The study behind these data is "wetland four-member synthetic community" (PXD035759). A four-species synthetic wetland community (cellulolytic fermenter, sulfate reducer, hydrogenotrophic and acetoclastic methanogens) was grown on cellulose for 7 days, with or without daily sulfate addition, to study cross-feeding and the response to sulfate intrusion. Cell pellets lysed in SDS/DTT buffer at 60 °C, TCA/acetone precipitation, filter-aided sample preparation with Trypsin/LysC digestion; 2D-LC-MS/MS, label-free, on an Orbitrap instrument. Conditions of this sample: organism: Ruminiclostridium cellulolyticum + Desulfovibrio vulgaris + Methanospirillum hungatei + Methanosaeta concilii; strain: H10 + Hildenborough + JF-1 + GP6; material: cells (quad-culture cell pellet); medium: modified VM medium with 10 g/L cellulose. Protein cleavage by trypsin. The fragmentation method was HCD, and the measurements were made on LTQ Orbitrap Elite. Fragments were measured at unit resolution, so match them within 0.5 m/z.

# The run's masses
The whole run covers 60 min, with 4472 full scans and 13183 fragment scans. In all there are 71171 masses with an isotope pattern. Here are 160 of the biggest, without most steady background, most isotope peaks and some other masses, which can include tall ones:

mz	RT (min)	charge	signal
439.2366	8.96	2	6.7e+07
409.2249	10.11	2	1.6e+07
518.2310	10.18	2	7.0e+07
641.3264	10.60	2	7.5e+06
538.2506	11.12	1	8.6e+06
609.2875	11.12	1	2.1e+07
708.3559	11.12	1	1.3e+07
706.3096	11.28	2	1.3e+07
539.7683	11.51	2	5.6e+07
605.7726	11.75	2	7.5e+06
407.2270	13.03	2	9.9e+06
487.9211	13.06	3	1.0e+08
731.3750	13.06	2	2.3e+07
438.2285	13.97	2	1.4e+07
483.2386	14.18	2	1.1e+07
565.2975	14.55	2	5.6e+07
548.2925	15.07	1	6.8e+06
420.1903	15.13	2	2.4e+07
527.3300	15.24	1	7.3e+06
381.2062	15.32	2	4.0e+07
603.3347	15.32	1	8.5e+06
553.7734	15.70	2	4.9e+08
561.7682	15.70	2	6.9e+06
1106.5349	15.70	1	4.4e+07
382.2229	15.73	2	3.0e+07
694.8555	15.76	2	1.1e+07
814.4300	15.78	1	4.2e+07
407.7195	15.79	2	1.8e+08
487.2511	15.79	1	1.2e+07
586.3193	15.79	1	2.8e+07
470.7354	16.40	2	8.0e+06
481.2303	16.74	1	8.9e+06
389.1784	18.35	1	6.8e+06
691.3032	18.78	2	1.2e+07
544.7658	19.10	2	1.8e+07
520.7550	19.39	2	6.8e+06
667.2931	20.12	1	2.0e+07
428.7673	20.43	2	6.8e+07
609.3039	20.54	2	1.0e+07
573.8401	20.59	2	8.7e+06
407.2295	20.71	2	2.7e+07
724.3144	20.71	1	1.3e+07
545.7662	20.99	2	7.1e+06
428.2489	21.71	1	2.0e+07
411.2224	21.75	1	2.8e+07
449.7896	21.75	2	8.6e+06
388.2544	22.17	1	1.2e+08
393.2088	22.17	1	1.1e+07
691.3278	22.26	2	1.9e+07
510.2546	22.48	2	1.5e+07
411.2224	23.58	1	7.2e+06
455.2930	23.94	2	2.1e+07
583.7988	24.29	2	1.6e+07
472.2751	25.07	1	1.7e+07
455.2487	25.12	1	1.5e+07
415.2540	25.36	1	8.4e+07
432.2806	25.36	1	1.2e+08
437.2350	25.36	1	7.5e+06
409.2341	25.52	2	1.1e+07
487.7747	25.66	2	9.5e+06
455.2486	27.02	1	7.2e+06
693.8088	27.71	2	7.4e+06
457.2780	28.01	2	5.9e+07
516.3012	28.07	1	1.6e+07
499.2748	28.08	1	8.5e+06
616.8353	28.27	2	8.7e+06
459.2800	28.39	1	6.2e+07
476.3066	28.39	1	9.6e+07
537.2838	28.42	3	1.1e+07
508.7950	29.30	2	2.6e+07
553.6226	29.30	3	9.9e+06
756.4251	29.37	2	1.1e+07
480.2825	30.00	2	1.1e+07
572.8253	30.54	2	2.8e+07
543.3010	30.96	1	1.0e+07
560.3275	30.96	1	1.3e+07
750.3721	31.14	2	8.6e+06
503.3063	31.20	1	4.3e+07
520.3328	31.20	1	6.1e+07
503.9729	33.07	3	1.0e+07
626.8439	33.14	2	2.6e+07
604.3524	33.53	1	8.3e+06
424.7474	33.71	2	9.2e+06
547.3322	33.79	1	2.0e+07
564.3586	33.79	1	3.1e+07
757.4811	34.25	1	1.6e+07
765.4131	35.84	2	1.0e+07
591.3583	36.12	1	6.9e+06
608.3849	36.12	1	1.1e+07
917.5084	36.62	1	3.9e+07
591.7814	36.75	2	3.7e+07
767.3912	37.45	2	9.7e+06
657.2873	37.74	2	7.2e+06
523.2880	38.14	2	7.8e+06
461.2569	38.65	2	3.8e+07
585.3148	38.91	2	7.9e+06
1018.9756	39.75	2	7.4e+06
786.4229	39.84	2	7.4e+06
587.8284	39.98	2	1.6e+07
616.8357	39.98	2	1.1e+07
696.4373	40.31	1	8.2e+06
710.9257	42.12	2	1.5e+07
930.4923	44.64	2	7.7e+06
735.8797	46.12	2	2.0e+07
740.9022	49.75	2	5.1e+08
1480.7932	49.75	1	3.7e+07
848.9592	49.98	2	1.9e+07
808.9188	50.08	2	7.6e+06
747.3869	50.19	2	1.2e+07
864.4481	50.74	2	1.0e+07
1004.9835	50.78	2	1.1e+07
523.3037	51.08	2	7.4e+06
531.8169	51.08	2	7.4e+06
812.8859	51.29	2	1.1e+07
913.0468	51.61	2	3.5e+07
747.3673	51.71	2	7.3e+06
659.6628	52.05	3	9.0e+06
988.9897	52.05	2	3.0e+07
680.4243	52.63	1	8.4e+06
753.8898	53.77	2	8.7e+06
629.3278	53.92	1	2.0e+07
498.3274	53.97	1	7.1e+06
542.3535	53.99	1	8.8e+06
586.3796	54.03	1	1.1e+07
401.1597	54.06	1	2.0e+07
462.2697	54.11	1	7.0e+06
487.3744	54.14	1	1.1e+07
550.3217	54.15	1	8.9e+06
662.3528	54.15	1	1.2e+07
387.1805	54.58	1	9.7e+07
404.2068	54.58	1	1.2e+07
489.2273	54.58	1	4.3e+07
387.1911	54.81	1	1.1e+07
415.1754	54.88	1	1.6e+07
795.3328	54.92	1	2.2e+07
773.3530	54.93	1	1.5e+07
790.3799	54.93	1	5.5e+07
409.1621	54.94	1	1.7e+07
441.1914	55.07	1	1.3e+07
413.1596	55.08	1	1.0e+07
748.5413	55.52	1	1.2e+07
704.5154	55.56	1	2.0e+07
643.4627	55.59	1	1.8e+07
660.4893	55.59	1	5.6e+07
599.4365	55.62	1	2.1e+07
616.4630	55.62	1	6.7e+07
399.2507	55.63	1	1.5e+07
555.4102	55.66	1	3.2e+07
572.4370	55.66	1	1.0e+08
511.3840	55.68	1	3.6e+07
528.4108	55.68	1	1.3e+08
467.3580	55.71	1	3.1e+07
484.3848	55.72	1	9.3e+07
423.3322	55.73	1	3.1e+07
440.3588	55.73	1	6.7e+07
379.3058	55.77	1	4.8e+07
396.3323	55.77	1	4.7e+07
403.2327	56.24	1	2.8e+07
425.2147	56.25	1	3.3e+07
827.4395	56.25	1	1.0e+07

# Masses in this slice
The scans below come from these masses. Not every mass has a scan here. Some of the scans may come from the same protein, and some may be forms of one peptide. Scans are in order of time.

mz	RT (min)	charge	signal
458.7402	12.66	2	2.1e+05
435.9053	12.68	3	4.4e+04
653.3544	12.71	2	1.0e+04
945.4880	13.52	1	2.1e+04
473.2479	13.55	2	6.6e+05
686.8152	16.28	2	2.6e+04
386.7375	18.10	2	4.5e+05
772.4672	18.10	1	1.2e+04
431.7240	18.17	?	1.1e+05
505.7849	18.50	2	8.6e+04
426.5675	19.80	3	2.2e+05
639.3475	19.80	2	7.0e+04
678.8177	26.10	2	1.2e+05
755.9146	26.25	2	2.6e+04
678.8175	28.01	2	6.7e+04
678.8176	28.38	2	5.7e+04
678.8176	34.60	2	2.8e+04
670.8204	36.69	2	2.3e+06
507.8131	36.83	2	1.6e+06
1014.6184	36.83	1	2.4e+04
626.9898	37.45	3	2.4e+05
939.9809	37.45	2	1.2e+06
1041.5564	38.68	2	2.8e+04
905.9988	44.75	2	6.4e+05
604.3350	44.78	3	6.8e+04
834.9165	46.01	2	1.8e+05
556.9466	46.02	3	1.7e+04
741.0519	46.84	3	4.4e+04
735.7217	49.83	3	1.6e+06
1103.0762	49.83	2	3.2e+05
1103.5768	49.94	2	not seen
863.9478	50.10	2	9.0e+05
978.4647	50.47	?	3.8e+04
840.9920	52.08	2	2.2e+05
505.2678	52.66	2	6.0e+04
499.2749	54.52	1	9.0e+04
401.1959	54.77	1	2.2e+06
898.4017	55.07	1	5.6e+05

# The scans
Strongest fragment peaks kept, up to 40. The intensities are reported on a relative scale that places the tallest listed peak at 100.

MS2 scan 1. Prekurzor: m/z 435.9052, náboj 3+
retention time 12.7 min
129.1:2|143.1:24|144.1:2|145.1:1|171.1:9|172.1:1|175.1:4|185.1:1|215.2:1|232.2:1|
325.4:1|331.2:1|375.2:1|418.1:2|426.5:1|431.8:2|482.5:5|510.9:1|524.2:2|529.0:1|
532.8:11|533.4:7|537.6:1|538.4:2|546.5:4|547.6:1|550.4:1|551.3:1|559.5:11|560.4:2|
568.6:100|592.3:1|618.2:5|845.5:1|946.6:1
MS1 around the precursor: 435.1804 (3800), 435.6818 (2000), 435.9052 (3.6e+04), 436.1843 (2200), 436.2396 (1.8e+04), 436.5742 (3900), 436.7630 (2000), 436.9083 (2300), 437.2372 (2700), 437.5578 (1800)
Proposed peptide: AVATTNRNFVGR
Estimated confidence: secure
Fragment assignments: 175.1 is y1 | 482.5 is y8²⁺ | 532.8 is y9²⁺ | 568.6 is y10²⁺ | 618.2 is y11²⁺ | 171.1 is b2 | 559.5 is y10-H2O²⁺ | 143.1 is a2

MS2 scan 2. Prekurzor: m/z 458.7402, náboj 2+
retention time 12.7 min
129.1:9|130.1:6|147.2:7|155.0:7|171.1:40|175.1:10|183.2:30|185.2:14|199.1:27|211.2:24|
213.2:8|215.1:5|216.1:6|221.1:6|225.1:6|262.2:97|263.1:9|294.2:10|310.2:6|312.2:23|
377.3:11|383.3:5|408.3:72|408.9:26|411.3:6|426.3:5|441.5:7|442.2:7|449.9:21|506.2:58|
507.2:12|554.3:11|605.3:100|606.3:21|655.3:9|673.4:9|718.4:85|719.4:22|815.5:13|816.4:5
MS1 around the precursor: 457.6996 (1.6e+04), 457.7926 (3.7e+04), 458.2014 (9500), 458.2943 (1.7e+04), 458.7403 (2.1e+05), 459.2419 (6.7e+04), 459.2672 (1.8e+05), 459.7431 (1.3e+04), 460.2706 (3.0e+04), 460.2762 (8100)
Proposed peptide: TPLVEDSR
Estimated confidence: secure
Fragment assignments: 175.1 is y1 | 262.2 is y2 | 377.3 is y3 | 506.2 is y4 | 605.3 is y5 | 718.4 is y6 | 815.5 is y7 | 408.3 is y7²⁺ | 199.1 is b2 | 312.2 is b3 | 411.3 is b4 | 655.3 is b6 | 294.2 is b3-H2O | 171.1 is a2 | 383.3 is a4 | 449.9 is precursor-H2O²⁺ | 507.2 is y4 iso1 | 606.3 is y5 iso1 | 719.4 is y6 iso1 | 816.4 is y7 iso1

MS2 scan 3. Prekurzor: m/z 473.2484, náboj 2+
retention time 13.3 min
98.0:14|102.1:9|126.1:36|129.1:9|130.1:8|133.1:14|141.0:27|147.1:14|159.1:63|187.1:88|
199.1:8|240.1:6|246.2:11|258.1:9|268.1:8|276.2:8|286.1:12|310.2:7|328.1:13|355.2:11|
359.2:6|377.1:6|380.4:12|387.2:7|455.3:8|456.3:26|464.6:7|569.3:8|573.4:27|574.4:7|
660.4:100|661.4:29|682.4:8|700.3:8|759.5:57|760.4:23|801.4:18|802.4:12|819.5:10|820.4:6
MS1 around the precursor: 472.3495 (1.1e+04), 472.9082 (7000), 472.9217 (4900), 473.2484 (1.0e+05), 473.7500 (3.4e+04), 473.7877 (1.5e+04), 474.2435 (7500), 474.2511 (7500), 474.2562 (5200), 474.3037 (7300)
Proposed peptide: GEVSVPTEK
Estimated confidence: secure
Fragment assignments: 147.1 is y1 | 276.2 is y2 | 377.1 is y3 | 573.4 is y5 | 660.4 is y6 | 759.5 is y7 | 380.4 is y7²⁺ | 187.1 is b2 | 286.1 is b3 | 569.3 is b6 | 129.1 is y1-H2O | 359.2 is y3-H2O | 456.3 is y4-H2O | 268.1 is b3-H2O | 355.2 is b4-H2O | 159.1 is a2 | 258.1 is a3 or y2-H2O | 574.4 is y5 iso1 | 661.4 is y6 iso1 | 760.4 is y7 iso1

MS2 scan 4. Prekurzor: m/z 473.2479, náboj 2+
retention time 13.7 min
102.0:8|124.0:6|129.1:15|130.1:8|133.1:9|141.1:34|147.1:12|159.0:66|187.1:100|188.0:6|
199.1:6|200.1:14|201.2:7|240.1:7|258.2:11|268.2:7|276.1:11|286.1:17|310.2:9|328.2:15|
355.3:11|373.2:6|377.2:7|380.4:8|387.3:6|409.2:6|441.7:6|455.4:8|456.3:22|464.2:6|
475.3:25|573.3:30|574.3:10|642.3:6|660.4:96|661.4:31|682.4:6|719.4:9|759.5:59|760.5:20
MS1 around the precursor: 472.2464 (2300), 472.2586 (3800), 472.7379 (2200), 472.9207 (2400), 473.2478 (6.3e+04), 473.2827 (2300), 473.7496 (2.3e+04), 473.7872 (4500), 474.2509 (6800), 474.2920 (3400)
Same precursor as scan 3 and at about the same time. The peaks in common include scan 3's b3, y1, y2, y3, y5, y6, y7 and y7²⁺.
Proposed peptide: GEVSVPTEK
Estimated confidence: secure
Fragment assignments: 147.1 is y1 | 276.1 is y2 | 377.2 is y3 | 573.3 is y5 | 660.4 is y6 | 759.5 is y7 | 380.4 is y7²⁺ | 187.1 is b2 | 286.1 is b3 | 373.2 is b4 | 129.1 is y1-H2O | 456.3 is y4-H2O | 268.2 is b3-H2O | 159.0 is a2 | 258.2 is a3 or y2-H2O | 464.2 is precursor-H2O²⁺ | 574.3 is y5 iso1 | 661.4 is y6 iso1 | 760.5 is y7 iso1

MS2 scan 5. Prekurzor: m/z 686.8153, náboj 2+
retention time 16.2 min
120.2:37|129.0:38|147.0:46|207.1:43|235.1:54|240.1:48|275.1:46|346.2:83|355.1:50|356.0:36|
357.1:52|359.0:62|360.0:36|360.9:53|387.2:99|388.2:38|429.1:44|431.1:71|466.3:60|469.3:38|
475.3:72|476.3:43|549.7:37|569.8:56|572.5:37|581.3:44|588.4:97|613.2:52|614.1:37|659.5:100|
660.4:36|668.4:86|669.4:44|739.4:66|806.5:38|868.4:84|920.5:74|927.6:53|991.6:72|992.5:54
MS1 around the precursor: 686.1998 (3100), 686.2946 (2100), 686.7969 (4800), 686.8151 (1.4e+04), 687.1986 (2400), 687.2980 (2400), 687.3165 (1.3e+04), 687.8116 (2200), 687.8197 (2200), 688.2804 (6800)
Proposed peptide: FSM(ox)ANM(ox)AIEAGAK
Estimated confidence: secure
Fragment assignments: 275.1 is y3 | 346.2 is y4 | 475.3 is y5 | 588.4 is y6 | 659.5 is y7 | 806.5 is y8 | 920.5 is y9 | 991.6 is y10 | 569.8 is y11²⁺ | 235.1 is b2 | 207.1 is a2 | 660.4 is y7 iso1 | 992.5 is y10 iso1

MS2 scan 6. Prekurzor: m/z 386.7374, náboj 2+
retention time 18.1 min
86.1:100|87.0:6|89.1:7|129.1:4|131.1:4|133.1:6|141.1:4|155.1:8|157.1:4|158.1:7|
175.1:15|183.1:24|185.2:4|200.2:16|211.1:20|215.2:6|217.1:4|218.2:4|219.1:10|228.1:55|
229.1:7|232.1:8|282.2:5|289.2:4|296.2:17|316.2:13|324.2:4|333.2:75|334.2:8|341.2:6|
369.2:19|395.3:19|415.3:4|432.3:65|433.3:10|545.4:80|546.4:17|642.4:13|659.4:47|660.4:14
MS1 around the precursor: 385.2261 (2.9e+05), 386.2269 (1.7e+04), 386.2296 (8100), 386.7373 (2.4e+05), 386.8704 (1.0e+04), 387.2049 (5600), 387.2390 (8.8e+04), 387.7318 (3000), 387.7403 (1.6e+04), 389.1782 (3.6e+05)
Proposed peptide: LNLVTGR
Estimated confidence: secure
Fragment assignments: 175.1 is y1 | 232.1 is y2 | 333.2 is y3 | 432.3 is y4 | 545.4 is y5 | 659.4 is y6 | 228.1 is b2 | 341.2 is b3 | 157.1 is y1-H2O | 158.1 is y1-NH3 | 215.2 is y2-NH3 | 316.2 is y3-NH3 | 415.3 is y4-NH3 | 642.4 is y6-NH3 | 211.1 is b2-NH3 | 324.2 is b3-NH3 | 200.2 is a2 | 433.3 is y4 iso1 | 546.4 is y5 iso1 | 660.4 is y6 iso1

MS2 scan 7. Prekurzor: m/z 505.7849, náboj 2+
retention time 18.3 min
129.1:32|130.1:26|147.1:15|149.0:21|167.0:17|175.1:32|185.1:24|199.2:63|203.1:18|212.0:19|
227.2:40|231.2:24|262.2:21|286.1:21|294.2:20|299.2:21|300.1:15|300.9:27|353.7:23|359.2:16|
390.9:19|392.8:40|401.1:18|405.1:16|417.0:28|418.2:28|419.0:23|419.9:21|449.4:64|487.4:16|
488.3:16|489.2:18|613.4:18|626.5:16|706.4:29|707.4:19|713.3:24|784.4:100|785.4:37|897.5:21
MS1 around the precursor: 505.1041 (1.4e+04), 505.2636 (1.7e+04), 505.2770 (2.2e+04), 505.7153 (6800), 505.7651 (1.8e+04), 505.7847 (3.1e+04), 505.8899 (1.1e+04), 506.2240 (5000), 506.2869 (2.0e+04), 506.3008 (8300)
Proposed peptide: ILASHAGVDK
Estimated confidence: secure
Fragment assignments: 147.1 is y1 | 262.2 is y2 | 489.2 is y5 | 713.3 is y7 | 784.4 is y8 | 392.8 is y8²⁺ | 897.5 is y9 | 449.4 is y9²⁺ | 227.2 is b2 | 129.1 is y1-H2O | 199.2 is a2 | 785.4 is y8 iso1

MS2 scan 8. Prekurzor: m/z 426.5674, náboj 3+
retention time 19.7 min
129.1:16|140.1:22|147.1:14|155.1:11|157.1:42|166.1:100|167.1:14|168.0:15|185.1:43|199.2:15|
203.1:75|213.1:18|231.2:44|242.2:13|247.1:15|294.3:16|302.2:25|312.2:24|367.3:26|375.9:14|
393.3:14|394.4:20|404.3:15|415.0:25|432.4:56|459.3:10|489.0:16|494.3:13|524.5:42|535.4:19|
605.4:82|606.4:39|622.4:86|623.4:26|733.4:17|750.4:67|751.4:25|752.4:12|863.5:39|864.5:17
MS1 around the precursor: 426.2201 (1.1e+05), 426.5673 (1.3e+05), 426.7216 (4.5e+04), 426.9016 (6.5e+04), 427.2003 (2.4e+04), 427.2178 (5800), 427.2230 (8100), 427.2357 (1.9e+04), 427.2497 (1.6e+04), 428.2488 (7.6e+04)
Proposed peptide: TEAIIQSMTRK
Estimated confidence: secure
Fragment assignments: 147.1 is y1 | 404.3 is y3 | 535.4 is y4 | 622.4 is y5 | 312.2 is y5²⁺ | 750.4 is y6 | 375.9 is y6²⁺ | 863.5 is y7 | 432.4 is y7²⁺ | 489.0 is y8²⁺ | 524.5 is y9²⁺ | 393.3 is y10³⁺ | 231.2 is b2 | 302.2 is b3 | 129.1 is y1-H2O | 733.4 is y6-NH3 | 213.1 is b2-H2O | 203.1 is a2 | 623.4 is y5 iso1 | 751.4 is y6 iso1 | 864.5 is y7 iso1

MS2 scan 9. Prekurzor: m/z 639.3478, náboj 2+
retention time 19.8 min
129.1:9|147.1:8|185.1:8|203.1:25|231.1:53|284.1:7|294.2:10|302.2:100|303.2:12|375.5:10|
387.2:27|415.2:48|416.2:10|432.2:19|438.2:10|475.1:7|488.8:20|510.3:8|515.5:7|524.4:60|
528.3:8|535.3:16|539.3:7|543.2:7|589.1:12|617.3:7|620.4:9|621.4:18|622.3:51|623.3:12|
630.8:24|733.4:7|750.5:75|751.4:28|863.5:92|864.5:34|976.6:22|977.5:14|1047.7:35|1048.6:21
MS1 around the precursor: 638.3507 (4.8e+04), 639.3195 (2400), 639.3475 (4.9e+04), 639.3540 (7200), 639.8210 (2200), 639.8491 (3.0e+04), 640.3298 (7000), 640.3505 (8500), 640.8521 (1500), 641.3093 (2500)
The same neutral mass as scan 8, at another charge and at about the same time. Shared peaks include that scan's y1, y4, y5, y6, y7, y7²⁺, y8²⁺ and y9²⁺.
Proposed peptide: TEAIIQSMTRK
Estimated confidence: secure
Fragment assignments: 147.1 is y1 | 535.3 is y4 | 622.3 is y5 | 750.5 is y6 | 863.5 is y7 | 432.2 is y7²⁺ | 976.6 is y8 | 488.8 is y8²⁺ | 1047.7 is y9 | 524.4 is y9²⁺ | 589.1 is y10²⁺ | 231.1 is b2 | 302.2 is b3 | 415.2 is b4 | 528.3 is b5 | 129.1 is y1-H2O | 733.4 is y6-NH3 | 515.5 is y9-H2O²⁺ | 284.1 is b3-H2O | 510.3 is b5-H2O | 203.1 is a2 | 387.2 is a4 or y3-NH3 | 416.2 is b4 iso1 | 623.3 is y5 iso1 | 751.4 is y6 iso1 | 864.5 is y7 iso1 | 977.5 is y8 iso1 | 1048.6 is y9 iso1

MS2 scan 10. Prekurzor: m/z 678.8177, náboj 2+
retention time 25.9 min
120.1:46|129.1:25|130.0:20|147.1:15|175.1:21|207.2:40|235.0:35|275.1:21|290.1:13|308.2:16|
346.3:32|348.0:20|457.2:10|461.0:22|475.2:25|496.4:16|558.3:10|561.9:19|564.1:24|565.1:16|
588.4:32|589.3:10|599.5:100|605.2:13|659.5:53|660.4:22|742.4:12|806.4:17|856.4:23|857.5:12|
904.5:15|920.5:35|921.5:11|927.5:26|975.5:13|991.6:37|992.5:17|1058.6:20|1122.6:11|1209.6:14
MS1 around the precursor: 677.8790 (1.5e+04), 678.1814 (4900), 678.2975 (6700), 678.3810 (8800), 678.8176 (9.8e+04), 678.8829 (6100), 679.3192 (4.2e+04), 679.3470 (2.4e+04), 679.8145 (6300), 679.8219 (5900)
Relative to scan 5, this peptide measures about 16.00 Da lighter. The peaks in common include scan 5's y3, y4, y5, y6, y7, y8, y9 and y10. Moved by the same mass, divided by the ion's charge: that scan's y11²⁺ to 561.9.
Proposed peptide: FSMANM(ox)AIEAGAK
Estimated confidence: secure
Fragment assignments: 147.1 is y1 | 275.1 is y3 | 346.3 is y4 | 475.2 is y5 | 588.4 is y6 | 659.5 is y7 | 806.4 is y8 | 920.5 is y9 | 461.0 is y9²⁺ | 991.6 is y10 | 496.4 is y10²⁺ | 1122.6 is y11 | 561.9 is y11²⁺ | 1209.6 is y12 | 605.2 is y12²⁺ | 235.0 is b2 | 129.1 is y1-H2O | 457.2 is y5-H2O | 348.0 is b3-H2O | 207.2 is a2 | 589.3 is y6 iso1 | 660.4 is y7 iso1 | 921.5 is y9 iso1 | 992.5 is y10 iso1

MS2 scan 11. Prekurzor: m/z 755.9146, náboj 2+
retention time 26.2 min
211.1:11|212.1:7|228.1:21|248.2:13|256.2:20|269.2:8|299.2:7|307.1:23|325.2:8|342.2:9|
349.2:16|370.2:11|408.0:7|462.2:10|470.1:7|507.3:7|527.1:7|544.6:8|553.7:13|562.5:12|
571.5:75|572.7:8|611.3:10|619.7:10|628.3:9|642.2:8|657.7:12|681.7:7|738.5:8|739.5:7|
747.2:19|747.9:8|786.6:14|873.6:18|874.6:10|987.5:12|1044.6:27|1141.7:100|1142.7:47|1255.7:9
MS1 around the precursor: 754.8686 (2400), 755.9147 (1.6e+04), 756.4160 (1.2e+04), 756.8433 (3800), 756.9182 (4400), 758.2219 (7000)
Proposed peptide: AAINPGNSGGPLLTTK
Estimated confidence: secure
Fragment assignments: 248.2 is y2 | 349.2 is y3 | 462.2 is y4 | 786.6 is y8 | 873.6 is y9 | 987.5 is y10 | 1044.6 is y11 | 1141.7 is y12 | 571.5 is y12²⁺ | 1255.7 is y13 | 628.3 is y13²⁺ | 256.2 is b3 | 370.2 is b4 | 562.5 is y12-H2O²⁺ | 507.3 is b6-NH3 | 228.1 is a3 | 342.2 is a4 | 747.2 is precursor-H2O²⁺ | 874.6 is y9 iso1 | 1142.7 is y12 iso1

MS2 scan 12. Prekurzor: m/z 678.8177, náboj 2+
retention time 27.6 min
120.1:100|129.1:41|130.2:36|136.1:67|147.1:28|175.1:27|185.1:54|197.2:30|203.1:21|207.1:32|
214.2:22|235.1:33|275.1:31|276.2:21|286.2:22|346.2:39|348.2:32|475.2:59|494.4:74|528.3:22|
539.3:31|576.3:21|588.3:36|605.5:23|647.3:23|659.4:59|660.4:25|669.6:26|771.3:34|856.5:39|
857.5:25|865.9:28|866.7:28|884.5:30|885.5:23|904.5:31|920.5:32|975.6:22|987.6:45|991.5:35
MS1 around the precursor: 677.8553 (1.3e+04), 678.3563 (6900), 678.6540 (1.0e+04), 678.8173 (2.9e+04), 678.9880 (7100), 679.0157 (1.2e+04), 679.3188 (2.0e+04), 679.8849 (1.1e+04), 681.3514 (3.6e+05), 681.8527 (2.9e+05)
Same precursor as scan 10, but 2 min later. The peaks in common include that scan's y3, y4, y5, y6, y7, y9, y10 and y12²⁺.
Proposed peptide: FSMANM(ox)AIEAGAK
Estimated confidence: probable
Fragment assignments: 147.1 is y1 | 275.1 is y3 | 346.2 is y4 | 475.2 is y5 | 588.3 is y6 | 659.4 is y7 | 920.5 is y9 | 991.5 is y10 | 605.5 is y12²⁺ | 235.1 is b2 | 129.1 is y1-H2O | 348.2 is b3-H2O | 207.1 is a2 | 669.6 is precursor-H2O²⁺ | 660.4 is y7 iso1

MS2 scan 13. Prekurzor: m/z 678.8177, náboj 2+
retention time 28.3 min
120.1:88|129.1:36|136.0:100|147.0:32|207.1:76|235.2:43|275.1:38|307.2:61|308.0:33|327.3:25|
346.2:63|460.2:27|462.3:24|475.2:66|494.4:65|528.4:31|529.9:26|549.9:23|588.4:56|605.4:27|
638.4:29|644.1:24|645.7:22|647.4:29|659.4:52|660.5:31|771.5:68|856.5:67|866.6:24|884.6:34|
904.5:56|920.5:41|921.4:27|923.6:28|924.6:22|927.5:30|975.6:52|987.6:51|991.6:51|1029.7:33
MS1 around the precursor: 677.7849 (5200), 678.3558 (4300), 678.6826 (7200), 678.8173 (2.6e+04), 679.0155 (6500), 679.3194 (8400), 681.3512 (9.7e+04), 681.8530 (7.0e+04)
The same precursor as scan 10, but 2 min later. A modification may sit on another residue here, which would move the fragments between the two sites. The peaks in common include scan 10's b2, y1, y3, y4, y5, y6, y7 and y12²⁺.
Proposed peptide: FSM(ox)ANMAIEAGAK
Estimated confidence: favoured
Competing matches: FSMANM(ox)AIEAGAK - outside chance
Too few site-determining ions to place the modification firmly.
Fragment assignments, assuming the first: 147.0 is y1 | 275.1 is y3 | 346.2 is y4 | 475.2 is y5 | 588.4 is y6 | 659.4 is y7 | 904.5 is y9 | 975.6 is y10 | 605.4 is y12²⁺ | 235.2 is b2 | 129.1 is y1-H2O | 207.1 is a2

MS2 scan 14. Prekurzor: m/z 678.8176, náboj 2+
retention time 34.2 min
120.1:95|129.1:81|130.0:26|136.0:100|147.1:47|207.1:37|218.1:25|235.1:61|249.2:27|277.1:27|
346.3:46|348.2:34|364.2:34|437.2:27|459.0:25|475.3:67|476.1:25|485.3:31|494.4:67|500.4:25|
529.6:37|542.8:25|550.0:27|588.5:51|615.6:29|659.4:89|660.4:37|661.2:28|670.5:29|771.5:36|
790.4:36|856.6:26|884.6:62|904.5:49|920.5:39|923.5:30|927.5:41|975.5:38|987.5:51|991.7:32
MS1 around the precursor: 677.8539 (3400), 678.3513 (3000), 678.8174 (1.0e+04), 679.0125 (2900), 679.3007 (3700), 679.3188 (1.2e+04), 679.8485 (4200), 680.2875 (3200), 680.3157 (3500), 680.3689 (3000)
Same precursor as scan 10, but 8 min later. A modification may sit on another residue here, which would move the fragments between the two sites. Shared peaks include scan 10's b2, y1, y4, y5, y6 and y7.
Proposed peptide: FSM(ox)ANMAIEAGAK
Estimated confidence: probable
Competing matches: FSMANM(ox)AIEAGAK - outside chance
Too few site-determining ions to place the modification firmly.
Fragment assignments, assuming the first: 147.1 is y1 | 218.1 is y2 | 346.3 is y4 | 475.3 is y5 | 588.5 is y6 | 659.4 is y7 | 790.4 is y8 | 904.5 is y9 | 975.5 is y10 | 235.1 is b2 | 364.2 is b3-H2O | 207.1 is a2 | 476.1 is y5 iso1 | 660.4 is y7 iso1

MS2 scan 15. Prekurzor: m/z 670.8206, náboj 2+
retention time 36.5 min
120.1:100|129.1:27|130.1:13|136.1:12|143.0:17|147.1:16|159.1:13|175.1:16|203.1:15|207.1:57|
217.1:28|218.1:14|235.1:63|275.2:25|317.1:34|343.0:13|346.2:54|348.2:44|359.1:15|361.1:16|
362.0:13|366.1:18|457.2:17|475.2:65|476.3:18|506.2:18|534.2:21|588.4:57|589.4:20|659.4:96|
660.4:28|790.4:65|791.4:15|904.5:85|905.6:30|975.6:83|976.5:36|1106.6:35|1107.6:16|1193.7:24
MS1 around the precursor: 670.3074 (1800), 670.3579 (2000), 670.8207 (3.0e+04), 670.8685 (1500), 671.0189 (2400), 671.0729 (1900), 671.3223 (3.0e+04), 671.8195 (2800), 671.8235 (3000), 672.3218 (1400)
Relative to scan 14, the neutral mass is about 15.99 Da lighter. Recurring here: scan 14's y1, y4, y5, y6, y7, y8, y9 and y10.
Proposed peptide: FSMANMAIEAGAK
Estimated confidence: secure
Fragment assignments: 147.1 is y1 | 275.2 is y3 | 346.2 is y4 | 475.2 is y5 | 588.4 is y6 | 659.4 is y7 | 790.4 is y8 | 904.5 is y9 | 975.6 is y10 | 1106.6 is y11 | 1193.7 is y12 | 235.1 is b2 | 366.1 is b3 | 129.1 is y1-H2O | 457.2 is y5-H2O | 217.1 is b2-H2O | 348.2 is b3-H2O | 534.2 is b5-NH3 | 207.1 is a2 | 476.3 is y5 iso1 | 589.4 is y6 iso1 | 660.4 is y7 iso1 | 791.4 is y8 iso1 | 905.6 is y9 iso1 | 976.5 is y10 iso1 | 1107.6 is y11 iso1

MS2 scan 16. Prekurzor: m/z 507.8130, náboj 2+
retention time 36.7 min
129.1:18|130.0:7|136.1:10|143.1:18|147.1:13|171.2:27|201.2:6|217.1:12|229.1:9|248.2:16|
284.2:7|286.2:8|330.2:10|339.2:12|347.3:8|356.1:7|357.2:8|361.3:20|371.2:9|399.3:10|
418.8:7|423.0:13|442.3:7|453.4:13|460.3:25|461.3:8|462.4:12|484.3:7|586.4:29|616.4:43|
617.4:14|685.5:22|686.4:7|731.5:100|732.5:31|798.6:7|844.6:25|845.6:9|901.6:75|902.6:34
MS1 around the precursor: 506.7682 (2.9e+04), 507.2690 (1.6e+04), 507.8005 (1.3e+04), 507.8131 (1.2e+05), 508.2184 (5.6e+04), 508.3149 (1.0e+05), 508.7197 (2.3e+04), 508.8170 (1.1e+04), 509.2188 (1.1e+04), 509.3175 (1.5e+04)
Proposed peptide: LGIDGVVLTK
Estimated confidence: secure
Fragment assignments: 147.1 is y1 | 248.2 is y2 | 361.3 is y3 | 460.3 is y4 | 616.4 is y6 | 731.5 is y7 | 844.6 is y8 | 423.0 is y8²⁺ | 901.6 is y9 | 171.2 is b2 | 284.2 is b3 | 399.3 is b4 | 129.1 is y1-H2O | 357.2 is y7-H2O²⁺ | 143.1 is a2 | 371.2 is a4 | 461.3 is y4 iso1 | 617.4 is y6 iso1 | 732.5 is y7 iso1 | 845.6 is y8 iso1 | 902.6 is y9 iso1

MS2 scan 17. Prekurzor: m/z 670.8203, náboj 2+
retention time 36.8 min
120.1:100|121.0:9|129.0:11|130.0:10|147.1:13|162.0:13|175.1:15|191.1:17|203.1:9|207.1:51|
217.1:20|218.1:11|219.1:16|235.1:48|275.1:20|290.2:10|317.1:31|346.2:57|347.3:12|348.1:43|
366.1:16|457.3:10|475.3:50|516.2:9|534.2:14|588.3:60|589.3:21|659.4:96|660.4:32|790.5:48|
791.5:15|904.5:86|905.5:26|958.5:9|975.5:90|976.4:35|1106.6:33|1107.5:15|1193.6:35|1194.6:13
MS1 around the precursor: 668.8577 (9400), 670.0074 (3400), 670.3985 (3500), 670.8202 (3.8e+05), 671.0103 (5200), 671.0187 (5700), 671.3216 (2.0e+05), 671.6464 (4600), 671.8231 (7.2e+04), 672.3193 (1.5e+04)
The same precursor as scan 15 and at about the same time. Recurring here: that scan's y5, y6, y7, y8, y9, y10, y11 and y12.
Proposed peptide: FSMANMAIEAGAK
Estimated confidence: secure
Fragment assignments: 147.1 is y1 | 275.1 is y3 | 346.2 is y4 | 475.3 is y5 | 588.3 is y6 | 659.4 is y7 | 790.5 is y8 | 904.5 is y9 | 975.5 is y10 | 1106.6 is y11 | 1193.6 is y12 | 235.1 is b2 | 366.1 is b3 | 129.0 is y1-H2O | 457.3 is y5-H2O | 958.5 is y10-NH3 | 217.1 is b2-H2O | 348.1 is b3-H2O | 534.2 is b5-NH3 | 207.1 is a2 | 589.3 is y6 iso1 | 660.4 is y7 iso1 | 791.5 is y8 iso1 | 905.5 is y9 iso1 | 976.4 is y10 iso1 | 1107.5 is y11 iso1

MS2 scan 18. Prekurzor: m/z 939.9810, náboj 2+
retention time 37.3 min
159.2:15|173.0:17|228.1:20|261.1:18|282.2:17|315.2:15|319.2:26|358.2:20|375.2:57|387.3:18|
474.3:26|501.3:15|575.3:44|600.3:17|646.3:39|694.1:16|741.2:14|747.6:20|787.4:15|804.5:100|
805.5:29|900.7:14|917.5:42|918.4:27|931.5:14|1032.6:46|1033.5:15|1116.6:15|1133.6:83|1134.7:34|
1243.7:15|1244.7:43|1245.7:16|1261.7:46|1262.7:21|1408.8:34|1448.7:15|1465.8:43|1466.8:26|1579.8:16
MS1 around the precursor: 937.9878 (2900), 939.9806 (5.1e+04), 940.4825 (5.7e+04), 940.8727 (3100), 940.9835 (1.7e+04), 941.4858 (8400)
Proposed peptide: VSINGFQTDIGTATVNNK
Estimated confidence: secure
Fragment assignments: 261.1 is y2 | 375.2 is y3 | 474.3 is y4 | 575.3 is y5 | 646.3 is y6 | 747.6 is y7 | 804.5 is y8 | 917.5 is y9 | 1032.6 is y10 | 1133.6 is y11 | 1261.7 is y12 | 1408.8 is y13 | 1465.8 is y14 | 1579.8 is y15 | 358.2 is y3-NH3 | 787.4 is y8-NH3 | 1116.6 is y11-NH3 | 1243.7 is y12-H2O | 1448.7 is y14-NH3 | 282.2 is b3-H2O | 600.3 is b6-H2O | 159.2 is a2 | 805.5 is y8 iso1 | 918.4 is y9 iso1 | 1033.5 is y10 iso1 | 1134.7 is y11 iso1 | 1262.7 is y12 iso1 | 1466.8 is y14 iso1

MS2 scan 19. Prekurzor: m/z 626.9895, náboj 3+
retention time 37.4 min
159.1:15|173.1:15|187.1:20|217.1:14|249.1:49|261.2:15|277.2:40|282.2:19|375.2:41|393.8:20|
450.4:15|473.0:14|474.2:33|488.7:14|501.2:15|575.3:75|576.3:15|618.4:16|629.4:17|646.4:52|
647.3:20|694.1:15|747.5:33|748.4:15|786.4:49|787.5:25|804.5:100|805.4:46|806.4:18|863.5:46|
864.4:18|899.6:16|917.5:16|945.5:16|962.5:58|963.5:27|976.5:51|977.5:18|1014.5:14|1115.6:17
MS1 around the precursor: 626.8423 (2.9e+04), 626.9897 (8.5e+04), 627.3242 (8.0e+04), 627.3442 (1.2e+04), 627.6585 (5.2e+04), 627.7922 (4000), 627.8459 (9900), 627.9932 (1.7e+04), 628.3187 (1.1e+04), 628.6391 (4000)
Same neutral mass as scan 18, in a different charge state and at about the same time. Recurring here: that scan's y2, y3, y4, y5, y6, y7, y8 and y9.
Proposed peptide: VSINGFQTDIGTATVNNK
Estimated confidence: secure
Fragment assignments: 261.2 is y2 | 375.2 is y3 | 474.2 is y4 | 575.3 is y5 | 646.4 is y6 | 747.5 is y7 | 804.5 is y8 | 917.5 is y9 | 187.1 is b2 | 618.4 is b6 | 962.5 is b9 | 786.4 is y8-H2O | 450.4 is y9-H2O²⁺ | 1014.5 is y10-H2O | 282.2 is b3-H2O | 473.0 is b9-H2O²⁺ | 159.1 is a2 | 576.3 is y5 iso1 | 647.3 is y6 iso1 | 748.4 is y7 iso1 | 787.5 is y8-H2O iso1 | 805.4 is y8 iso1 | 963.5 is b9 iso1

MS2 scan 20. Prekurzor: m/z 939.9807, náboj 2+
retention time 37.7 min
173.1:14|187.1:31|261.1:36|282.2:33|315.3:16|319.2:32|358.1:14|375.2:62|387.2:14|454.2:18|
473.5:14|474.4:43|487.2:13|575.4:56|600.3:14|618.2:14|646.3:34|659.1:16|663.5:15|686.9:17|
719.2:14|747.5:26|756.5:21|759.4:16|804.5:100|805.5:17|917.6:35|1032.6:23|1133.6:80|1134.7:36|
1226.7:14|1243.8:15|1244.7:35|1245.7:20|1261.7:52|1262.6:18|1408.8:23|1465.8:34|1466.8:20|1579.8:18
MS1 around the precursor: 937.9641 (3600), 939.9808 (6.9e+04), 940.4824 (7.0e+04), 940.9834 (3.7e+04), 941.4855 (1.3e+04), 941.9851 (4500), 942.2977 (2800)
The same neutral mass as scan 19, at another charge and at about the same time. The peaks in common include scan 19's y2, y3, y4, y5, y6, y7, y8 and y9.
Proposed peptide: VSINGFQTDIGTATVNNK
Estimated confidence: secure
Fragment assignments: 261.1 is y2 | 375.2 is y3 | 474.4 is y4 | 575.4 is y5 | 646.3 is y6 | 747.5 is y7 | 804.5 is y8 | 917.6 is y9 | 1032.6 is y10 | 1133.6 is y11 | 1261.7 is y12 | 1408.8 is y13 | 1465.8 is y14 | 1579.8 is y15 | 187.1 is b2 | 618.2 is b6 | 1244.7 is y12-NH3 | 282.2 is b3-H2O | 454.2 is b5-NH3 | 600.3 is b6-H2O | 805.5 is y8 iso1 | 1134.7 is y11 iso1 | 1245.7 is y12-NH3 iso1 | 1262.6 is y12 iso1 | 1466.8 is y14 iso1

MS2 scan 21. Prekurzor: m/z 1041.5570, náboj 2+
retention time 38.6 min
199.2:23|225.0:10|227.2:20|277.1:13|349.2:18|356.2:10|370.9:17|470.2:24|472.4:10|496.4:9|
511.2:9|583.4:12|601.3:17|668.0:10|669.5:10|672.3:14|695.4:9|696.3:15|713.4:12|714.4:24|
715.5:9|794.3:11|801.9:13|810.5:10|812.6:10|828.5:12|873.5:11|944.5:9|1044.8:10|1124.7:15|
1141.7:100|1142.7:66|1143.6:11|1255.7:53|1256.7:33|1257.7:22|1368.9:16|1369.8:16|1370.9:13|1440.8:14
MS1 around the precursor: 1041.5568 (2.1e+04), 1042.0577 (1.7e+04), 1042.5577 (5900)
Proposed peptide: LIQTDAAIN(deam)PGNSGGPLLTTK
Estimated confidence: uncertain
Competing matches: LIQ(deam)TDAAINPGNSGGPLLTTK - outside chance; LIQTDAAINPGN(deam)SGGPLLTTK - outside chance
Too few site-determining ions to place the modification firmly.
Fragment assignments, assuming the first: 349.2 is y3 | 873.5 is y9 | 1141.7 is y12 | 1256.7 is y13 | 1369.8 is y14 | 1440.8 is y15 | 227.2 is b2 | 713.4 is b7 | 1124.7 is y12-NH3 | 695.4 is b7-H2O | 696.3 is b7-NH3 | 199.2 is a2 | 1142.7 is y12 iso1 | 1257.7 is y13 iso1 | 1370.9 is y14 iso1

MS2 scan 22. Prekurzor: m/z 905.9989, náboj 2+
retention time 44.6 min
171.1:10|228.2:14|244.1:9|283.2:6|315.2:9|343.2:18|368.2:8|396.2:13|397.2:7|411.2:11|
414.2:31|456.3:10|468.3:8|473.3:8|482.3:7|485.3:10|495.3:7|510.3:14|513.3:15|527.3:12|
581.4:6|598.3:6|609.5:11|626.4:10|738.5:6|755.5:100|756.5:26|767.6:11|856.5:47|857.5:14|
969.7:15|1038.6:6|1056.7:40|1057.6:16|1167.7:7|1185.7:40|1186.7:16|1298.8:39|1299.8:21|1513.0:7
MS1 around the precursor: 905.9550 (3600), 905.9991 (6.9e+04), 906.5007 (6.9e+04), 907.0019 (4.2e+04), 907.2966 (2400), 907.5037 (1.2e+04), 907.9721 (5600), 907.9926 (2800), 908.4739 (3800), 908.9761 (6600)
Proposed peptide: AVGADVLESLTPGQQVVK
Estimated confidence: secure
Fragment assignments: 473.3 is y4 | 755.5 is y7 | 856.5 is y8 | 969.7 is y9 | 1056.7 is y10 | 1185.7 is y11 | 1298.8 is y12 | 1513.0 is y14 | 171.1 is b2 | 228.2 is b3 | 414.2 is b5 | 513.3 is b6 | 626.4 is b7 | 456.3 is y4-NH3 | 738.5 is y7-NH3 | 1167.7 is y11-H2O | 396.2 is b5-H2O | 495.3 is b6-H2O | 485.3 is a6 | 598.3 is a7 | 756.5 is y7 iso1 | 857.5 is y8 iso1 | 1057.6 is y10 iso1 | 1186.7 is y11 iso1 | 1299.8 is y12 iso1

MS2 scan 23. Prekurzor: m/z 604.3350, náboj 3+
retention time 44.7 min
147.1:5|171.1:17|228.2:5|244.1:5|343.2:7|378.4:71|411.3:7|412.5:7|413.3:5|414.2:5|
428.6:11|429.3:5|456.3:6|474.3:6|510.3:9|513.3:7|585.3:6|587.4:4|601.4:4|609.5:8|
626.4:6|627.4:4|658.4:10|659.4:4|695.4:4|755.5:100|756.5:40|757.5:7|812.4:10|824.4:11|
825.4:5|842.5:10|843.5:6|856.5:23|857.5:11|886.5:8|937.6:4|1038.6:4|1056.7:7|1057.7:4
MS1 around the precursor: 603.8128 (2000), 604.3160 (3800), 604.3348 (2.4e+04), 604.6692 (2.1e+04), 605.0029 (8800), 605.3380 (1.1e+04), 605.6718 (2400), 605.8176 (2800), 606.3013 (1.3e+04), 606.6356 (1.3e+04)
The same neutral mass as scan 22, at another charge and at about the same time. Recurring here: scan 22's b2, b3, b5, b6, b7, y7 and y8.
Proposed peptide: AVGADVLESLTPGQQVVK
Estimated confidence: secure
Fragment assignments: 147.1 is y1 | 601.4 is y5 | 658.4 is y6 | 755.5 is y7 | 856.5 is y8 | 171.1 is b2 | 228.2 is b3 | 414.2 is b5 | 513.3 is b6 | 626.4 is b7 | 842.5 is b9 | 456.3 is y4-NH3 | 937.6 is b10-H2O | 378.4 is y7²⁺ or b8²⁺ | 812.4 is y16-H2O²⁺ or y16-NH3²⁺ | 659.4 is y6 iso1 | 756.5 is y7 iso1 | 843.5 is b9 iso1 | 857.5 is y8 iso1

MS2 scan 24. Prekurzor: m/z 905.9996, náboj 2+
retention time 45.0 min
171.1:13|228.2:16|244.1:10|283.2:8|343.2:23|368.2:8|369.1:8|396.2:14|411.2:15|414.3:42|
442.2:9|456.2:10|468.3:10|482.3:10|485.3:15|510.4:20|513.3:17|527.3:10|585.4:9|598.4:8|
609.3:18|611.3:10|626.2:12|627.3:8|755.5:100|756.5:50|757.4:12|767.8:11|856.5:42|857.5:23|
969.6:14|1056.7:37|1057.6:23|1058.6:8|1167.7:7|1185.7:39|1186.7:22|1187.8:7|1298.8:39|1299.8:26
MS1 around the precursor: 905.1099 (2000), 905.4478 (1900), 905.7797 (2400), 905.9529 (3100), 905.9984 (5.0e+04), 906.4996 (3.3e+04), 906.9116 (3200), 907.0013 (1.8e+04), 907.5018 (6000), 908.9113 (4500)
The same precursor as scan 22 and at about the same time. The peaks in common include that scan's b5, b6, y7, y8, y9, y10, y11 and y12.
Proposed peptide: AVGADVLESLTPGQQVVK
Estimated confidence: secure
Fragment assignments: 755.5 is y7 | 856.5 is y8 | 969.6 is y9 | 1056.7 is y10 | 1185.7 is y11 | 1298.8 is y12 | 171.1 is b2 | 228.2 is b3 | 414.3 is b5 | 513.3 is b6 | 1167.7 is y11-H2O | 396.2 is b5-H2O | 598.4 is a7 | 485.3 is a6 or y9²⁺ | 756.5 is y7 iso1 | 857.5 is y8 iso1 | 1057.6 is y10 iso1 | 1186.7 is y11 iso1 | 1299.8 is y12 iso1

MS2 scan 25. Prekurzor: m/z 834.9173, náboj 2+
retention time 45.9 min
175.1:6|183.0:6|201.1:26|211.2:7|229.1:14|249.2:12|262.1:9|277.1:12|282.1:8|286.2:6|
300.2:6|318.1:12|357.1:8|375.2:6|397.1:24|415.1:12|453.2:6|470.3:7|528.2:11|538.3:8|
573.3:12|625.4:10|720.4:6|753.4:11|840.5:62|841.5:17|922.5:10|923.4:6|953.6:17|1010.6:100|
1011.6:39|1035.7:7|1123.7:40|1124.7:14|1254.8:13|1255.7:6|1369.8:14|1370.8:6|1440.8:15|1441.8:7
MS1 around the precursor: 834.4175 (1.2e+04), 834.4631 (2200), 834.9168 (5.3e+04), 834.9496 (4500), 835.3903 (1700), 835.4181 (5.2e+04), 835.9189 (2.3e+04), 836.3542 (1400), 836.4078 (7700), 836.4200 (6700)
Proposed peptide: EVADMLGISQSYISR
Estimated confidence: secure
Fragment assignments: 175.1 is y1 | 262.1 is y2 | 375.2 is y3 | 538.3 is y4 | 625.4 is y5 | 753.4 is y6 | 840.5 is y7 | 953.6 is y8 | 1010.6 is y9 | 1123.7 is y10 | 1254.8 is y11 | 1369.8 is y12 | 1440.8 is y13 | 229.1 is b2 | 300.2 is b3 | 415.1 is b4 | 211.2 is b2-H2O | 282.1 is b3-H2O | 397.1 is b4-H2O | 528.2 is b5-H2O | 201.1 is a2 | 841.5 is y7 iso1 | 1011.6 is y9 iso1 | 1124.7 is y10 iso1 | 1255.7 is y11 iso1 | 1370.8 is y12 iso1 | 1441.8 is y13 iso1

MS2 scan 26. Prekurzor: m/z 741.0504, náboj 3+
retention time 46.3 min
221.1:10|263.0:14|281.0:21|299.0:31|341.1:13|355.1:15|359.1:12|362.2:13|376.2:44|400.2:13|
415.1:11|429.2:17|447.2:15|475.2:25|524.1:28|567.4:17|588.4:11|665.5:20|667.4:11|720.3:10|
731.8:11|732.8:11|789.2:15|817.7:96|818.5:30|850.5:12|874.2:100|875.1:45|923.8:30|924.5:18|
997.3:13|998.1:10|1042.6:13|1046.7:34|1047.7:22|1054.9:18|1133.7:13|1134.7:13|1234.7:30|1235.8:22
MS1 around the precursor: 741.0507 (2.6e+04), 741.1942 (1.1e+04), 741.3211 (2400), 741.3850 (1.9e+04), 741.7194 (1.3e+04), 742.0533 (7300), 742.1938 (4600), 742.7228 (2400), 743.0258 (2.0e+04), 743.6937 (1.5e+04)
Proposed peptide: LDM(ox)VLGNDITSPVAIKEFDK
Estimated confidence: secure
Fragment assignments: 850.5 is y7 | 1046.7 is y9 | 524.1 is y9²⁺ | 1133.7 is y10 | 567.4 is y10²⁺ | 1234.7 is y11 | 731.8 is y13²⁺ | 789.2 is y14²⁺ | 817.7 is y15²⁺ | 874.2 is y16²⁺ | 923.8 is y17²⁺ | 997.3 is y18²⁺ | 1054.9 is y19²⁺ | 376.2 is b3 | 475.2 is b4 | 588.4 is b5 | 1047.7 is y9 iso1 | 1235.8 is y11 iso1

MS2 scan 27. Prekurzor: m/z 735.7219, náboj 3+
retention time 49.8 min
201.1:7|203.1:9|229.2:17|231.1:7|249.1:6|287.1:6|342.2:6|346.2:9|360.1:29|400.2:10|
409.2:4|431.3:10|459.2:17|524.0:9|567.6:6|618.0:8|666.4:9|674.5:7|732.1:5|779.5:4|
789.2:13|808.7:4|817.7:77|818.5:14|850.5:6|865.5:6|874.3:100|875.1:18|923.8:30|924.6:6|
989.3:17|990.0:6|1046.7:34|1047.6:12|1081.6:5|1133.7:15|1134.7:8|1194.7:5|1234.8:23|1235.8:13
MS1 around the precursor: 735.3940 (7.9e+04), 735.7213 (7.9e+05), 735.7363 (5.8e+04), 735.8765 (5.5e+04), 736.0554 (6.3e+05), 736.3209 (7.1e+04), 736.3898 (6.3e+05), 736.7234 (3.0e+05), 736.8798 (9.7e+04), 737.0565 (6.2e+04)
Against scan 26, this peptide measures about 15.99 Da lighter. Shared peaks include that scan's y10, y10²⁺, y11, y13²⁺, y14²⁺, y15²⁺, y16²⁺ and y17²⁺. Shifted by that mass, divided by the ion's charge: scan 26's b3 to 360.1, b4 to 459.2, y18²⁺ to 989.3.
Proposed peptide: LDMVLGNDITSPVAIKEFDK
Estimated confidence: secure
Fragment assignments: 409.2 is y3 | 666.4 is y5 | 779.5 is y6 | 850.5 is y7 | 524.0 is y9²⁺ | 1133.7 is y10 | 567.6 is y10²⁺ | 1234.8 is y11 | 618.0 is y11²⁺ | 674.5 is y12²⁺ | 732.1 is y13²⁺ | 789.2 is y14²⁺ | 817.7 is y15²⁺ | 874.3 is y16²⁺ | 923.8 is y17²⁺ | 989.3 is y18²⁺ | 229.2 is b2 | 360.1 is b3 | 459.2 is b4 | 808.7 is y15-H2O²⁺ | 342.2 is b3-H2O | 201.1 is a2 | 431.3 is a4 | 1046.7 is y9 or y19²⁺ | 1134.7 is y10 iso1 | 1235.8 is y11 iso1

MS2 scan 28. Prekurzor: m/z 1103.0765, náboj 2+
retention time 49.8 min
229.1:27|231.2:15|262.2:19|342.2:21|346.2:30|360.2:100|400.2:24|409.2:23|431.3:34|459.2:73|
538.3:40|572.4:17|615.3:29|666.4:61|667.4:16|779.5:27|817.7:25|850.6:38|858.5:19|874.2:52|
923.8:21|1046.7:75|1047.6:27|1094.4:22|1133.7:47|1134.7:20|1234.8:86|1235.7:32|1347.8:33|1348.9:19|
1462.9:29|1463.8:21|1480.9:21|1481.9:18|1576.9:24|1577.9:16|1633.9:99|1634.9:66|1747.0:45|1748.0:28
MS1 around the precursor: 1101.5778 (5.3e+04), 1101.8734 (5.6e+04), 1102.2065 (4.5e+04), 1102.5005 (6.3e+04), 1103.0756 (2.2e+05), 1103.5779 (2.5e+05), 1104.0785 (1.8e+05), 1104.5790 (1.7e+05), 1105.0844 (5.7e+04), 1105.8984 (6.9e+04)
Same neutral mass as scan 27, in a different charge state and at about the same time. Recurring here: that scan's y5, y6, y7, y10, y11, y15²⁺, y16²⁺ and y17²⁺.
Proposed peptide: LDMVLGNDITSPVAIKEFDK
Estimated confidence: secure
Fragment assignments: 262.2 is y2 | 409.2 is y3 | 538.3 is y4 | 666.4 is y5 | 779.5 is y6 | 850.6 is y7 | 1046.7 is y9 | 1133.7 is y10 | 1234.8 is y11 | 1347.8 is y12 | 1462.9 is y13 | 1576.9 is y14 | 1633.9 is y15 | 817.7 is y15²⁺ | 1747.0 is y16 | 874.2 is y16²⁺ | 923.8 is y17²⁺ | 229.1 is b2 | 360.2 is b3 | 459.2 is b4 | 572.4 is b5 | 858.5 is b8 | 342.2 is b3-H2O | 431.3 is a4 | 1094.4 is precursor-H2O²⁺ | 667.4 is y5 iso1 | 1047.6 is y9 iso1 | 1134.7 is y10 iso1 | 1235.7 is y11 iso1 | 1348.9 is y12 iso1 | 1463.8 is y13 iso1 | 1577.9 is y14 iso1 | 1634.9 is y15 iso1 | 1748.0 is y16 iso1

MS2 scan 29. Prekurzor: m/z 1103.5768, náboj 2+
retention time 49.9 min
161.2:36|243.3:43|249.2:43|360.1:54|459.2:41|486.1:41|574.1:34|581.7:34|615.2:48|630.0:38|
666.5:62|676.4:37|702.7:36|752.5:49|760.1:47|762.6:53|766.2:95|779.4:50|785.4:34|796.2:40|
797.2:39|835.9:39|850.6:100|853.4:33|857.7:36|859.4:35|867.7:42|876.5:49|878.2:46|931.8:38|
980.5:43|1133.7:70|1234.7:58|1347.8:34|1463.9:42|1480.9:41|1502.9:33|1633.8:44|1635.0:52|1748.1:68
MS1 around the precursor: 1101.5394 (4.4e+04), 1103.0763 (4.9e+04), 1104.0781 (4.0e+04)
Proposed peptide: LDMVLGNDITSPVAIKEFDK via the M+1 peak
Estimated confidence: favoured
Competing matches: LDMVLGN(deam)DITSPVAIKEFDK - outside chance
Deamidation and a 13C precursor both add about 1 Da.
Fragment assignments, assuming the first: 666.5 is y5 | 779.4 is y6 | 850.6 is y7 | 1133.7 is y10 | 1234.7 is y11 | 1347.8 is y12 | 1633.8 is y15 | 360.1 is b3 | 459.2 is b4 | 1635.0 is y15 iso1

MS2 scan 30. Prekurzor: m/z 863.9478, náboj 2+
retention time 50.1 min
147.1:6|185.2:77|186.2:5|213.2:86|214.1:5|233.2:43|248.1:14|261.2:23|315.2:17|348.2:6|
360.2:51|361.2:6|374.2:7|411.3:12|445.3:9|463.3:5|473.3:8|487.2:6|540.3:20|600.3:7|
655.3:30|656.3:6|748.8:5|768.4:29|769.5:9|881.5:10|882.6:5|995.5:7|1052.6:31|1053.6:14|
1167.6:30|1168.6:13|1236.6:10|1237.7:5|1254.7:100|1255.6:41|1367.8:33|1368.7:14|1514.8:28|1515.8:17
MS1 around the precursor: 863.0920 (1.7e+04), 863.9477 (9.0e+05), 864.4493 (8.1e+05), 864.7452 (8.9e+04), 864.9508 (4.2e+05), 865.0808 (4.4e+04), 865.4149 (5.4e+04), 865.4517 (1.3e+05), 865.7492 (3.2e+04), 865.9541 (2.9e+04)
Proposed peptide: VIFLSDGNIIDEYTK
Estimated confidence: secure
Fragment assignments: 147.1 is y1 | 248.1 is y2 | 411.3 is y3 | 540.3 is y4 | 655.3 is y5 | 768.4 is y6 | 881.5 is y7 | 995.5 is y8 | 1052.6 is y9 | 1167.6 is y10 | 1254.7 is y11 | 1367.8 is y12 | 1514.8 is y13 | 213.2 is b2 | 360.2 is b3 | 473.3 is b4 | 1236.6 is y11-H2O | 748.8 is y13-H2O²⁺ | 185.2 is a2 | 445.3 is a4 | 361.2 is b3 iso1 | 656.3 is y5 iso1 | 769.5 is y6 iso1 | 882.6 is y7 iso1 | 1053.6 is y9 iso1 | 1168.6 is y10 iso1 | 1237.7 is y11-H2O iso1 | 1255.6 is y11 iso1 | 1368.7 is y12 iso1 | 1515.8 is y13 iso1

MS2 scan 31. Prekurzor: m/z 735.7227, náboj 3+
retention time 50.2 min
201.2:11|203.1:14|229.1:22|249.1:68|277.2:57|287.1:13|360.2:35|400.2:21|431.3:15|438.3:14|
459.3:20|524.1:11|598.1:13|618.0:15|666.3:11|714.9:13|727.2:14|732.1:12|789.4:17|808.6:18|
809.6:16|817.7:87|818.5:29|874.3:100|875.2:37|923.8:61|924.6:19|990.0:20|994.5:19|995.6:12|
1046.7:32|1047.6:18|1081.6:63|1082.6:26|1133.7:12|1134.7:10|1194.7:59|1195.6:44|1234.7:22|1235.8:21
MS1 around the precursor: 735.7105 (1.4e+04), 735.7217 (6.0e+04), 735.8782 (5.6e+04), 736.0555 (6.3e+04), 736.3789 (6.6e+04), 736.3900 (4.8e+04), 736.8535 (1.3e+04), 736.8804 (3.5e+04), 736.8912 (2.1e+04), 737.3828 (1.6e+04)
The same precursor as scan 27 and at about the same time. Shared peaks include scan 27's y10, y11, y11²⁺, y13²⁺, y14²⁺, y15²⁺, y16²⁺ and y17²⁺.
Proposed peptide: LDMVLGNDITSPVAIKEFDK
Estimated confidence: secure
Fragment assignments: 666.3 is y5 | 524.1 is y9²⁺ | 1133.7 is y10 | 1234.7 is y11 | 618.0 is y11²⁺ | 732.1 is y13²⁺ | 789.4 is y14²⁺ | 817.7 is y15²⁺ | 874.3 is y16²⁺ | 923.8 is y17²⁺ | 229.1 is b2 | 360.2 is b3 | 459.3 is b4 | 808.6 is y15-H2O²⁺ | 201.2 is a2 | 431.3 is a4 | 1046.7 is y9 or y19²⁺ | 1134.7 is y10 iso1

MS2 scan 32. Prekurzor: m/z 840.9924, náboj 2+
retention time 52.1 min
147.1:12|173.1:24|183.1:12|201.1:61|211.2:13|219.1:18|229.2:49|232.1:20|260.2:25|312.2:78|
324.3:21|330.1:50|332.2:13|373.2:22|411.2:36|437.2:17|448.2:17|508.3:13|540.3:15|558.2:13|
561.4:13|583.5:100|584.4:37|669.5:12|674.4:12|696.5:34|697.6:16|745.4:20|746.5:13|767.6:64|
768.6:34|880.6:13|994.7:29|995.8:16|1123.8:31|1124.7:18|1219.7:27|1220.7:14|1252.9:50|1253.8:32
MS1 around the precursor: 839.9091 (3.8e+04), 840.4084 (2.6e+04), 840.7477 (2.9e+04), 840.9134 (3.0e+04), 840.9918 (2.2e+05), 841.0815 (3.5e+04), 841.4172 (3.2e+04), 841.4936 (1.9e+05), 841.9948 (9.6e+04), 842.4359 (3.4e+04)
Proposed peptide: DLTVEENIALPLILK
Estimated confidence: secure
Fragment assignments: 147.1 is y1 | 260.2 is y2 | 583.5 is y5 | 696.5 is y6 | 767.6 is y7 | 880.6 is y8 | 994.7 is y9 | 1123.8 is y10 | 1252.9 is y11 | 229.2 is b2 | 330.1 is b3 | 558.2 is b5 | 211.2 is b2-H2O | 312.2 is b3-H2O | 411.2 is b4-H2O | 540.3 is b5-H2O | 669.5 is b6-H2O | 201.1 is a2 | 584.4 is y5 iso1 | 697.6 is y6 iso1 | 768.6 is y7 iso1 | 995.8 is y9 iso1 | 1124.7 is y10 iso1 | 1253.8 is y11 iso1

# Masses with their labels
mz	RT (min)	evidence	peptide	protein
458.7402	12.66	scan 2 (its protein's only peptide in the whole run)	TPLVEDSR	Small acid-soluble spore protein alpha/beta type (B8I1X2) (rests on one peptide)
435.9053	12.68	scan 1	AVATTNRNFVGR	leuC
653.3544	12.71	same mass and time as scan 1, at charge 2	AVATTNRNFVGR	leuC
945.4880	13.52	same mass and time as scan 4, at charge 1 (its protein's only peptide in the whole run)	GEVSVPTEK	Peptidyl-prolyl cis-trans isomerase (B8I939) (rests on one peptide)
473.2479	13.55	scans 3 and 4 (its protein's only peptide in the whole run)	GEVSVPTEK	Peptidyl-prolyl cis-trans isomerase (B8I939) (rests on one peptide)
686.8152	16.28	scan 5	FSM(ox)ANM(ox)AIEAGAK	leuC
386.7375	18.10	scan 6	LNLVTGR	rnr
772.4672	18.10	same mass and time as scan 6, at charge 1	LNLVTGR	rnr
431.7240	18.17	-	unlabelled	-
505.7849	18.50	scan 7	ILASHAGVDK	leuC
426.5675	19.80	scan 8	TEAIIQSMTRK	ffh
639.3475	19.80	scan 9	TEAIIQSMTRK	ffh
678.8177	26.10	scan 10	FSMANM(ox)AIEAGAK	leuC
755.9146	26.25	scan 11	AAINPGNSGGPLLTTK	Peptidase S1 and S6 chymotrypsin/Hap (B8I2S7)
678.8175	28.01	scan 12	FSMANM(ox)AIEAGAK	leuC
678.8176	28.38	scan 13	FSM(ox)ANMAIEAGAK (site uncertain)	leuC
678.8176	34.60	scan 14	FSM(ox)ANMAIEAGAK (site uncertain)	leuC
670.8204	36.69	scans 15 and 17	FSMANMAIEAGAK	leuC
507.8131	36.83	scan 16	LGIDGVVLTK	ffh
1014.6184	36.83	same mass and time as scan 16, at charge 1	LGIDGVVLTK	ffh
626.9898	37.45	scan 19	VSINGFQTDIGTATVNNK	Peptidase S1 and S6 chymotrypsin/Hap (B8I2S7)
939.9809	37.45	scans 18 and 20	VSINGFQTDIGTATVNNK	Peptidase S1 and S6 chymotrypsin/Hap (B8I2S7)
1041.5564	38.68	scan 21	LIQTDAAIN(deam)PGNSGGPLLTTK (site uncertain)	Peptidase S1 and S6 chymotrypsin/Hap (B8I2S7)
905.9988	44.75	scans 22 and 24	AVGADVLESLTPGQQVVK	ffh
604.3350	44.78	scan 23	AVGADVLESLTPGQQVVK	ffh
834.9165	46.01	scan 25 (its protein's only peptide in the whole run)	EVADMLGISQSYISR	RNA polymerase sigma factor (B8I3X5) (rests on one peptide)
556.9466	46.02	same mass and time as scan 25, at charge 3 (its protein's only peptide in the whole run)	EVADMLGISQSYISR	RNA polymerase sigma factor (B8I3X5) (rests on one peptide)
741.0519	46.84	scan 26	LDM(ox)VLGNDITSPVAIKEFDK	leuC
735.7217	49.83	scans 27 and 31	LDMVLGNDITSPVAIKEFDK	leuC
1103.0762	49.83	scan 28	LDMVLGNDITSPVAIKEFDK	leuC
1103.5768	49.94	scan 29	LDMVLGNDITSPVAIKEFDK via the M+1 peak (uncertain)	leuC
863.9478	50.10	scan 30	VIFLSDGNIIDEYTK	ABC transporter related (B8I7E4)
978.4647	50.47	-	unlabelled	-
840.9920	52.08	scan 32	DLTVEENIALPLILK	ABC transporter related (B8I7E4)
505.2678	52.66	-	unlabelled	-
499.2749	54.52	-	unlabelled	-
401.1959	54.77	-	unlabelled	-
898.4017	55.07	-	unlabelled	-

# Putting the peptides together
- Scans 1, 5, 7, 10, 12, 13, 14, 15, 17, 26, 27, 28, 29 and 31: 4 peptides of 3-isopropylmalate dehydratase large subunit (leuC, B8I4G0). These scans cover residues 9-18, 29-48, 212-224 and 377-388 of its 419 residues.
- Scans 8, 9, 16, 22, 23 and 24: 3 peptides of Signal recognition particle protein (ffh, B8I7T1). These scans cover residues 61-78, 241-250 and 375-385 of its 448 residues.
- Scans 11, 18, 19, 20 and 21: 3 peptides of Peptidase S1 and S6 chymotrypsin/Hap (Ccel_1719, B8I2S7). These scans cover residues 30-47 and 220-240 of its 374 residues.
- Scans 30 and 32: 2 peptides of ABC transporter related (Ccel_2703, B8I7E4). These scans cover residues 104-118 and 218-232 of its 255 residues.